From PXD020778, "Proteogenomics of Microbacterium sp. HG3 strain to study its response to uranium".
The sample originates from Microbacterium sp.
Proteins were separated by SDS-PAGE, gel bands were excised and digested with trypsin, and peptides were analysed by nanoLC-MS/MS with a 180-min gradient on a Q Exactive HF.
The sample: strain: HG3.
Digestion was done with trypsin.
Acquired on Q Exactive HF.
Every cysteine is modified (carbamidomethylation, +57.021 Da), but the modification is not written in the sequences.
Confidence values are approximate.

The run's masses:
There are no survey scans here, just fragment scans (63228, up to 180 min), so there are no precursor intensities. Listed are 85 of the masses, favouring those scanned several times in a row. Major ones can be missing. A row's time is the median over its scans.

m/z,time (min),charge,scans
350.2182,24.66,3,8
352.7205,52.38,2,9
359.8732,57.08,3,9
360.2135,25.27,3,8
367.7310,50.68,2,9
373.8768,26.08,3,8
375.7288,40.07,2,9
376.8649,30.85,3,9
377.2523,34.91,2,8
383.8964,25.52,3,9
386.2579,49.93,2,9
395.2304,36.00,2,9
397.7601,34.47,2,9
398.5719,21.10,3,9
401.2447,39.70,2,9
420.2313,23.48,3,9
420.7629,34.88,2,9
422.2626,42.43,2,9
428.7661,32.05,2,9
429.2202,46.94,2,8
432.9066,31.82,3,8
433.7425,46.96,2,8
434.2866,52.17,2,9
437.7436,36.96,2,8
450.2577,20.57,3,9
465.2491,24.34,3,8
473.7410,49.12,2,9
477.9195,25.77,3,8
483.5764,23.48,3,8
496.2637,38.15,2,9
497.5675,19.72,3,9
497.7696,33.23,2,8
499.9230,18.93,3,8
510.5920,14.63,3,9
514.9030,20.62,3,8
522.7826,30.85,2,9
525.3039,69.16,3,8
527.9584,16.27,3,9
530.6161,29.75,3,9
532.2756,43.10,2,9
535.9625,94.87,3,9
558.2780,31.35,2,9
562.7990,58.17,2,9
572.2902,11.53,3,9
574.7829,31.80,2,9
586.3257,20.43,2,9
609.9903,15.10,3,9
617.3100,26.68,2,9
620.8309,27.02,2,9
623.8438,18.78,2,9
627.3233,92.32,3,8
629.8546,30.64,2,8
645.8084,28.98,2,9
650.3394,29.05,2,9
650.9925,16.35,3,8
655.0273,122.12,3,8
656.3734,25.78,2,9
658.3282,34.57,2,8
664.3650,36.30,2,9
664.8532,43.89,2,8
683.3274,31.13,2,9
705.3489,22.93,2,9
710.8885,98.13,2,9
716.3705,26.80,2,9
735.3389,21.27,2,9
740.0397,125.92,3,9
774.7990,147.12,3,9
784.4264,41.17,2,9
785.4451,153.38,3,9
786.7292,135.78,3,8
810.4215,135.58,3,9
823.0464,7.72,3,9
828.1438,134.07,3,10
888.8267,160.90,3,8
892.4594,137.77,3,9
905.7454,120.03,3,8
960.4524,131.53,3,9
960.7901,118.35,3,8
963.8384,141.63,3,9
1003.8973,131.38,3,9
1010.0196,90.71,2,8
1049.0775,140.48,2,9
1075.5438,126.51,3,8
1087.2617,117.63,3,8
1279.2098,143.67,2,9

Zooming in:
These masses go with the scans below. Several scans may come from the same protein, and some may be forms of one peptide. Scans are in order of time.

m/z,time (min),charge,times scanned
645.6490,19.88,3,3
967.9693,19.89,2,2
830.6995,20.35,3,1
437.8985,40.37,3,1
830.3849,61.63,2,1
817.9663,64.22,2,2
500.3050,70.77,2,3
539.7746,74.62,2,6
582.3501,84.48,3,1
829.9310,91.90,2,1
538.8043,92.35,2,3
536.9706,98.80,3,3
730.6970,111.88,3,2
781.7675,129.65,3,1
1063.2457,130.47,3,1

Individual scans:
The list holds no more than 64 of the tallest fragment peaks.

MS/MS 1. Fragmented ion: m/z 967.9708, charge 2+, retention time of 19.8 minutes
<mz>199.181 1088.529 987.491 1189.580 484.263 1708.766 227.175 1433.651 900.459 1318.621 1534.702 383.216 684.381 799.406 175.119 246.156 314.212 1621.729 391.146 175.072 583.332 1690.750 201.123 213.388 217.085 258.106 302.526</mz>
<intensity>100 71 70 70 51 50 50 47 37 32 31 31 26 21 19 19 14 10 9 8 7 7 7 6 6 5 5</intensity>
Plausible peptides:
1. LISSTDETTSTDTVTHAR, 0.99
Peak annotations: 199.181 a(2), 1088.529 y(10), 987.491 y(9), 1189.580 y(11), 484.263 y(4), 1708.766 y(16), 227.175 b(2), 1433.651 y(13), 900.459 y(8), 1318.621 y(12), 1534.702 y(14), 383.216 y(3), 684.381 y(6), 799.406 y(7), 175.119 y(1), 246.156 y(2), 314.212 b(3), 1621.729 y(15), 391.146 int SSTD, 175.072 int SS, 583.332 y(5), 1690.750 y(16)-H2O, 201.123 int IS

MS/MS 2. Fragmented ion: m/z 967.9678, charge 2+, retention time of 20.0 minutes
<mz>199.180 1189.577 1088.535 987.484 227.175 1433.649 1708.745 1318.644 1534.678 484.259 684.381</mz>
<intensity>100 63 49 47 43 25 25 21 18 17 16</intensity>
The same precursor as scan 1 and at about the same time. Shared peaks include that scan's y(6), y(9), y(10), y(11), y(12), y(13), y(14) and y(16).
Plausible peptides:
1. LISSTDETTSTDTVTHAR, 0.99
Peak annotations: 199.180 a(2), 1189.577 y(11), 1088.535 y(10), 987.484 y(9), 227.175 b(2), 1433.649 y(13), 1708.745 y(16), 1318.644 y(12), 1534.678 y(14), 484.259 y(4), 684.381 y(6)

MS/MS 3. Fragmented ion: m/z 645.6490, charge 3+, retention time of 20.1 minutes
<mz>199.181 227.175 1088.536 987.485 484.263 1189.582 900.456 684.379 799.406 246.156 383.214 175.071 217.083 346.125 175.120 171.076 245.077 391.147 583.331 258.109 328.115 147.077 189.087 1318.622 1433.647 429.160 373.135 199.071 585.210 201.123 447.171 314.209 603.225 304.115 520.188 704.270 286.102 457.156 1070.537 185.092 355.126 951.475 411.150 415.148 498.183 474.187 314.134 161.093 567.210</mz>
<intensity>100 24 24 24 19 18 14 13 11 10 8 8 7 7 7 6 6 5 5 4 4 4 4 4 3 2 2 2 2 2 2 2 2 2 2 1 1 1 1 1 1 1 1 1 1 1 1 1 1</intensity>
Same neutral mass as scan 1, in a different charge state and at about the same time. Recurring here: that scan's y(6), y(7), y(8), y(9), y(10), y(11), y(12) and y(13).
Plausible peptides:
1. LISSTDETTSTDTVTHAR, 0.99
Peak annotations: 199.181 a(2), 227.175 b(2), 1088.536 y(10), 987.485 y(9), 484.263 y(4), 1189.582 y(11), 900.456 y(8), 684.379 y(6), 799.406 y(7), 246.156 y(2), 383.214 y(3), 175.071 int SS, 217.083 int TD, 346.125 int TDE, 175.120 y(1), 171.076 int ST-H2O, 245.077 int DE, 391.147 int SSTD, 583.331 y(5), 328.115 int TDE-H2O, 147.077 int SS-CO, 189.087 int ST, 1318.622 y(12), 1433.647 y(13), 199.071 int TD-H2O, 201.123 int IS, 447.171 int TDET, 314.209 b(3), 304.115 int STD, 286.102 int STD-H2O, 161.093 int ST-CO

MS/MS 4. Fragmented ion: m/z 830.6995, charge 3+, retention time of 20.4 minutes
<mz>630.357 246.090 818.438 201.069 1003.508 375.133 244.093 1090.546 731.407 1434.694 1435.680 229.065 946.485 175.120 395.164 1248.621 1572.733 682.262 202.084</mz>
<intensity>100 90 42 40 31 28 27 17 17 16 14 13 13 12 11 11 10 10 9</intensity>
Plausible peptides:
1. MNESEADAAHGESASGGASTPTGLSR, 0.90
Peak annotations: 630.357 y(6), 246.090 b(2), 818.438 y(8), 1003.508 y(11), 375.133 b(3), 244.093 int NE, 1090.546 y(12), 731.407 y(7), 1434.694 y(16), 229.065 b(2)-NH3, 946.485 y(10), 175.120 y(1), 1248.621 y(14), 202.084 int SGG

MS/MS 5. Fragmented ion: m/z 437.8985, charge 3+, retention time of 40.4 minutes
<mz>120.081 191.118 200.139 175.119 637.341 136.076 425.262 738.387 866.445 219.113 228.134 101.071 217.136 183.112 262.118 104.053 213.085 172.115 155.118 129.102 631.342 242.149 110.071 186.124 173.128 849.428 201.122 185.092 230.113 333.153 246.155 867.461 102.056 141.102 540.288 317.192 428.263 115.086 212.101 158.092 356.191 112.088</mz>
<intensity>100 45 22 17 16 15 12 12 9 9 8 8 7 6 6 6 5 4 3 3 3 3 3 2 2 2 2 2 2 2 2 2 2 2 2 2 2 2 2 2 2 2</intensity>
Plausible peptides:
1. AFNLQTPDHLR, 0.99
Peak annotations: 120.081 immonium F, 191.118 a(2), 200.139 int NL-CO, 175.119 y(1), 637.341 y(5), 425.262 y(3), 738.387 y(6), 866.445 y(7), 219.113 b(2), 228.134 int NL, 101.071 immonium Q, 262.118 int FN, 213.085 int PD, 242.149 int LQ, 110.071 immonium H, 849.428 y(7)-NH3, 185.092 int PD-CO, 230.113 int QT, 333.153 b(3), 540.288 y(4), 212.101 int QT-H2O, 158.092 y(1)-NH3, 356.191 int NLQ, 112.088 immonium R-NH3

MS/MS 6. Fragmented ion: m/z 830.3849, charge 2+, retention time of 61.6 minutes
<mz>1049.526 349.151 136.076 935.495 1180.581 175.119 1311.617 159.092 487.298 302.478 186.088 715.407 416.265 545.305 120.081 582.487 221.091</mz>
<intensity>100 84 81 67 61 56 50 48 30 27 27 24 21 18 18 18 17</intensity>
Plausible peptides:
1. YGQMMNGYAVEAGLR, 0.99
Protein: SDR family oxidoreductase (F6W70_10895, A0AAD3X0M5, Microbacterium maritypicum)
Peak annotations: 1049.526 y(10), 349.151 b(3), 136.076 immonium Y, 935.495 y(9), 1180.581 y(11), 175.119 y(1), 1311.617 y(12), 186.088 int GQ, 715.407 y(7), 416.265 y(4), 545.305 y(5), 221.091 b(2)

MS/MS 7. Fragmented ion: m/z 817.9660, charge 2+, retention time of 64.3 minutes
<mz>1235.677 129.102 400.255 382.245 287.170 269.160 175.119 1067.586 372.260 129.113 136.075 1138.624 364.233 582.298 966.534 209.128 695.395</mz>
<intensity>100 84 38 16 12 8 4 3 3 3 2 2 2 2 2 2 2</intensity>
Plausible peptides:
1. GTKIPATVTALPFYR, 0.99
Peak annotations: 1235.677 y(11), 400.255 b(4), 382.245 b(4)-H2O, 287.170 b(3), 269.160 b(3)-H2O, 175.119 y(1), 1067.586 y(9), 372.260 a(4), 129.113 immonium R, 136.075 immonium Y, 1138.624 y(10), 582.298 y(4), 966.534 y(8)

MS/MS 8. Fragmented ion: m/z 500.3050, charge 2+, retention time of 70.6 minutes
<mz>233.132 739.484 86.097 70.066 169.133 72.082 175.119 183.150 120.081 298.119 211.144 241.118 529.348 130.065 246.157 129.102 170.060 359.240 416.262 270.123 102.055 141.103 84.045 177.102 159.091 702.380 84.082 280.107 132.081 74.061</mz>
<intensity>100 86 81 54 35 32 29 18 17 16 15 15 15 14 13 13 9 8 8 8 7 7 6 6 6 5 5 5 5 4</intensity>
Plausible peptides:
1. M[Oxidation]IPLIGALR, 0.85
2. anything else, 0.15
Protein: Glyceraldehyde-3-phosphate dehydrogenase (NMQ05_12475, A0ACD4B3L6, Microbacterium maritypicum)
Peak annotations: 233.132 a(2), 739.484 y(7), 86.097 immonium L/I, 70.066 immonium P, 175.119 y(1), 183.150 int IP-CO, 211.144 int IP, 529.348 y(5), 359.240 y(3), 416.262 y(4)

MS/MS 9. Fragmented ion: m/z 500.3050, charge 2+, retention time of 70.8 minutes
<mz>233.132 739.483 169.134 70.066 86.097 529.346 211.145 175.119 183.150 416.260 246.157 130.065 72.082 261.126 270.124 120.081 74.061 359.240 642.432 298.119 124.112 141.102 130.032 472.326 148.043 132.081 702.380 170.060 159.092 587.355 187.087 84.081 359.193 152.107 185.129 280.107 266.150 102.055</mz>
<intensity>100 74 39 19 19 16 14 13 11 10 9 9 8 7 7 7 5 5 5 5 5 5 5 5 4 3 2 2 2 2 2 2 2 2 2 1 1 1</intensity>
The same precursor as scan 8 and at about the same time. Recurring here: scan 8's y(1), y(3), y(4), y(5) and y(7).
Plausible peptides:
1. M[Oxidation]IPLIGALR, 0.90
Protein: Glyceraldehyde-3-phosphate dehydrogenase (NMQ05_12475, A0ACD4B3L6, Microbacterium maritypicum)
Peak annotations: 233.132 a(2), 739.483 y(7), 70.066 immonium P, 86.097 immonium L/I, 529.346 y(5), 211.145 int IP, 175.119 y(1), 183.150 int IP-CO, 416.260 y(4), 261.126 b(2), 359.240 y(3), 642.432 y(6), 185.129 int AL

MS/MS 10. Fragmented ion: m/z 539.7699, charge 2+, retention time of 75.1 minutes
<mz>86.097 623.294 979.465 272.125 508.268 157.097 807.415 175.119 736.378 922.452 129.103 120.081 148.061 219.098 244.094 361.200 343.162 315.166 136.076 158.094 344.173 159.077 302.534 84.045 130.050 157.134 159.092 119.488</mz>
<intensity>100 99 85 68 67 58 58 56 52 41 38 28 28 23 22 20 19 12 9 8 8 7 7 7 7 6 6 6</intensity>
Plausible peptides:
1. VGDAIDFWR, 0.85
2. VGDALDFWR, 0.10
Mass alone cannot separate the I and L versions.
Protein: SDR family oxidoreductase (F6W70_10895, A0AAD3X0M5, Microbacterium maritypicum)
Peak annotations under the best match: 86.097 immonium L/I, 623.294 y(4), 979.465 y(8), 272.125 b(3), 508.268 y(3), 157.097 b(2), 807.415 y(6), 175.119 y(1), 736.378 y(5), 922.452 y(7), 129.103 a(2), 120.081 immonium F, 244.094 int GDA, 361.200 y(2), 343.162 b(4), 315.166 a(4), 158.094 y(1)-NH3, 344.173 y(2)-NH3, 159.092 immonium W

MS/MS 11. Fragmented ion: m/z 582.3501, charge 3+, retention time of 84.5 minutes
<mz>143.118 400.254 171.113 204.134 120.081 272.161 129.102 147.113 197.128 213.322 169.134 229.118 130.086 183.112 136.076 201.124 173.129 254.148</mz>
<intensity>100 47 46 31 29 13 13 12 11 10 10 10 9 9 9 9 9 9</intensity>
Plausible peptides:
1. AVLSALVHDVQVLPVGK, 0.90
Peak annotations: 143.118 a(2), 400.254 y(4), 171.113 b(2), 204.134 y(2), 272.161 int LSA, 129.102 y(1)-H2O, 147.113 y(1), 197.128 int PV, 169.134 int PV-CO, 130.086 y(1)-NH3, 183.112 int LS-H2O, 201.124 int LS, 173.129 int LS-CO, 254.148 int PVG

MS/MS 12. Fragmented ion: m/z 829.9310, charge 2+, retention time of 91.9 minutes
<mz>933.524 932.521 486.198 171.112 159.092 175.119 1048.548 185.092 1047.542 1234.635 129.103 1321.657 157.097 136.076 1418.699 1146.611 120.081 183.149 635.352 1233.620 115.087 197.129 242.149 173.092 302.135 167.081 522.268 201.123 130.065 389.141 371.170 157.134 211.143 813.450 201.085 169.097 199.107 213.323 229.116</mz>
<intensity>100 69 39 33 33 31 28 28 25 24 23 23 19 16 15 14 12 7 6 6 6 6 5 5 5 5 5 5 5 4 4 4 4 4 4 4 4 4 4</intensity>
Plausible peptides:
1. LGAPSWDPTVIAFER, 0.99
Protein: 1,4-alpha-glucan branching enzyme GlgB (glgB, A0A4Y4B6P6, Microbacterium maritypicum)
Peak annotations: 932.521 y(8), 486.198 int PSWD, 171.112 b(2), 159.092 immonium W, 175.119 y(1), 1048.548 y(9) 13C, 1047.542 y(9), 120.081 immonium F, 635.352 y(5), 1233.620 y(10), 242.149 b(3), 522.268 y(4), 371.170 int PSW

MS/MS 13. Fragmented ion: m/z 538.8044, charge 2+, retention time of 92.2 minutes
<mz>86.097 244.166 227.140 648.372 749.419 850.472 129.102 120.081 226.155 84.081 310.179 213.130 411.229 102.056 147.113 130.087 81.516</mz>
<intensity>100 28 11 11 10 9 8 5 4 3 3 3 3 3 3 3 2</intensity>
Plausible peptides:
1. [Acetyl]-ALTTGFSLPK, 0.99
Protein: Cation:dicarboxylase symporter family transporter (PWF71_09665, A0AAJ5SL49, Microbacterium maritypicum)
Peak annotations: 86.097 immonium L/I, 244.166 y(2), 227.140 b(2), 648.372 y(6), 749.419 y(7), 850.472 y(8), 129.102 y(1)-H2O, 120.081 immonium F, 226.155 y(2)-H2O, 84.081 immonium K-NH3, 310.179 b(3)-H2O, 411.229 b(4)-H2O, 147.113 y(1), 130.087 y(1)-NH3

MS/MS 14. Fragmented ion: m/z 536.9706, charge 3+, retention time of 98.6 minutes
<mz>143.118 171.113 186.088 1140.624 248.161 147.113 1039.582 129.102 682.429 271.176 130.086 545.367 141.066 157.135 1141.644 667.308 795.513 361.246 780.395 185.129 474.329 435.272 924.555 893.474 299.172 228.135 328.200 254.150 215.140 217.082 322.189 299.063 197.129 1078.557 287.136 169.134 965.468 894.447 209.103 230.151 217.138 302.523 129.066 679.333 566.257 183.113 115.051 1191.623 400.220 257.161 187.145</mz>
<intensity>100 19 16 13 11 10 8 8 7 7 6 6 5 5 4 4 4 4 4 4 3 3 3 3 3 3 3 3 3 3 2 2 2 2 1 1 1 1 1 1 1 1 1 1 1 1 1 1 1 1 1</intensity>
Plausible peptides:
1. GLGGALTDELHALLTK, 0.99
Peak annotations: 143.118 a(2), 171.113 b(2), 186.088 int GGA, 1140.624 y(10), 248.161 y(2), 147.113 y(1), 1039.582 y(9), 129.102 y(1)-H2O, 682.429 y(6), 130.086 y(1)-NH3, 545.367 y(5), 157.135 int AL-CO, 795.513 y(7), 361.246 y(3), 185.129 int AL, 474.329 y(4), 435.272 int LHAL, 924.555 y(8), 299.172 int LGGA, 228.135 b(3), 215.140 int LT, 217.082 int TD, 322.189 int LHA, 197.129 int LT-H2O, 209.103 int HA, 230.151 y(2)-H2O, 129.066 int GA, 115.051 int GG, 187.145 int LT-CO

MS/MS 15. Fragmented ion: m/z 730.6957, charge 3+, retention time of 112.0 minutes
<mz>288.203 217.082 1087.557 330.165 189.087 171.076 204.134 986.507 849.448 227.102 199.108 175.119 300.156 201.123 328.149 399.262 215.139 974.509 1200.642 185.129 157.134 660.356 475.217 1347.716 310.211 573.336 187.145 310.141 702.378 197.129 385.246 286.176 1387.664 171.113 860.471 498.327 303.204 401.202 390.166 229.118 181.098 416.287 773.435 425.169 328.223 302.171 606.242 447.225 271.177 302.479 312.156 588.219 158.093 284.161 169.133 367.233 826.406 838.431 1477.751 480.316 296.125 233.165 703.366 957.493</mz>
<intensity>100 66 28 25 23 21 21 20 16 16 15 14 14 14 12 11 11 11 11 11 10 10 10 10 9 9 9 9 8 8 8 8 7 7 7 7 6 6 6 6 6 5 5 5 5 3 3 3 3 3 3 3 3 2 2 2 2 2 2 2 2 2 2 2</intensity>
Plausible peptides:
1. TDIADPTEFLTHFEGLDLR, 0.99
Peak annotations: 288.203 y(2), 217.082 b(2), 1087.557 y(9), 330.165 b(3), 189.087 a(2), 986.507 y(8), 849.448 y(7), 199.108 int PT, 175.119 y(1), 300.156 int DIA, 201.123 int DI-CO, 328.149 int PTE, 1200.642 y(10), 185.129 int IA, 157.134 int IA-CO, 475.217 int PTEF, 1347.716 y(11), 573.336 y(5), 310.141 int PTE-H2O, 702.378 y(6), 171.113 int GL, 401.202 b(4), 229.118 int DI, 181.098 int PT-H2O, 302.171 a(3), 447.225 int FEGL, 271.177 y(2)-NH3, 312.156 b(3)-H2O, 158.093 y(1)-NH3
Likely interfering peptide: LTLAVPEYSELNSIEDLVGK, 3+, precursor 730.73. Ions: 204.134 y(2), 215.139 b(2), 303.204 y(3), 328.223 b(3), 399.262 b(4), 416.287 y(4), 498.327 b(5), 660.356 y(6), 860.471 y(8)

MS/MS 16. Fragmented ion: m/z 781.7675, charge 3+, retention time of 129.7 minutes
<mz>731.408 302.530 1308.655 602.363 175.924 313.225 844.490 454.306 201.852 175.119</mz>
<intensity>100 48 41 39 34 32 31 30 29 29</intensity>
Plausible peptides:
1. LGGLLVQAGLIGEDYIENTIVR, 0.90
Peak annotations: 731.408 y(6), 1308.655 y(11), 602.363 y(5), 844.490 y(7), 454.306 b(5), 175.119 y(1)

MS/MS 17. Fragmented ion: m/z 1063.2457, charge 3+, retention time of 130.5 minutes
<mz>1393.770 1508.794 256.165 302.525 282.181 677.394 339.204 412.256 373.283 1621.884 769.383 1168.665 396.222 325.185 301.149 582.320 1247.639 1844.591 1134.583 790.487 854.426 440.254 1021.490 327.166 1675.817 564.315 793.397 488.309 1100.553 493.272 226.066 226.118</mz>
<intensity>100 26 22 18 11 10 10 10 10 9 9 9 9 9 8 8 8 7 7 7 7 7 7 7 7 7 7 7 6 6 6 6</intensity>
Plausible peptides:
1. ALATGPAILLADEATSALDPQTTHEVLDLLK, 0.90
Peak annotations: 1393.770 y(12), 1508.794 y(13), 256.165 b(3), 282.181 int PAI, 677.394 b(8)-H2O, 339.204 b(4)-H2O, 373.283 y(3), 1621.884 y(14), 1168.665 y(10), 396.222 b(5)-H2O, 582.320 b(7), 790.487 b(9)-H2O, 327.166 int PQT, 564.315 b(7)-H2O, 488.309 y(4), 493.272 b(6)-H2O, 226.118 int PQ

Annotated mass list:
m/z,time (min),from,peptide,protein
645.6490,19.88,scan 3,LISSTDETTSTDTVTHAR,-
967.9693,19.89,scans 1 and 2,LISSTDETTSTDTVTHAR,-
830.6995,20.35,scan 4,MNESEADAAHGESASGGASTPTGLSR,-
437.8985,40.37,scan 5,AFNLQTPDHLR,-
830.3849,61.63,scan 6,YGQMMNGYAVEAGLR,SDR family oxidoreductase (A0AAD3X0M5)
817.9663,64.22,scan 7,GTKIPATVTALPFYR,-
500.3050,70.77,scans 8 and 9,M[Oxidation]IPLIGALR,Glyceraldehyde-3-phosphate dehydrogenase (A0ACD4B3L6)
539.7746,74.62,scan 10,VGDAIDFWR,SDR family oxidoreductase (A0AAD3X0M5)
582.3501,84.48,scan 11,AVLSALVHDVQVLPVGK,-
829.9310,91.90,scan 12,LGAPSWDPTVIAFER,glgB
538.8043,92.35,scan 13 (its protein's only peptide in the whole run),[Acetyl]-ALTTGFSLPK,Cation:dicarboxylase symporter family transporter (A0AAJ5SL49) (rests on one peptide)
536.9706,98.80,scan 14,GLGGALTDELHALLTK,-
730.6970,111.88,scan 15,TDIADPTEFLTHFEGLDLR,-
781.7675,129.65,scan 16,LGGLLVQAGLIGEDYIENTIVR,-
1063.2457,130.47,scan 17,ALATGPAILLADEATSALDPQTTHEVLDLLK,-

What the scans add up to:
- Scans 6 and 10: 2 peptides of SDR family oxidoreductase (F6W70_10895, A0AAD3X0M5, Microbacterium maritypicum). These scans cover residues 238-252 and 421-429 of its 514 residues.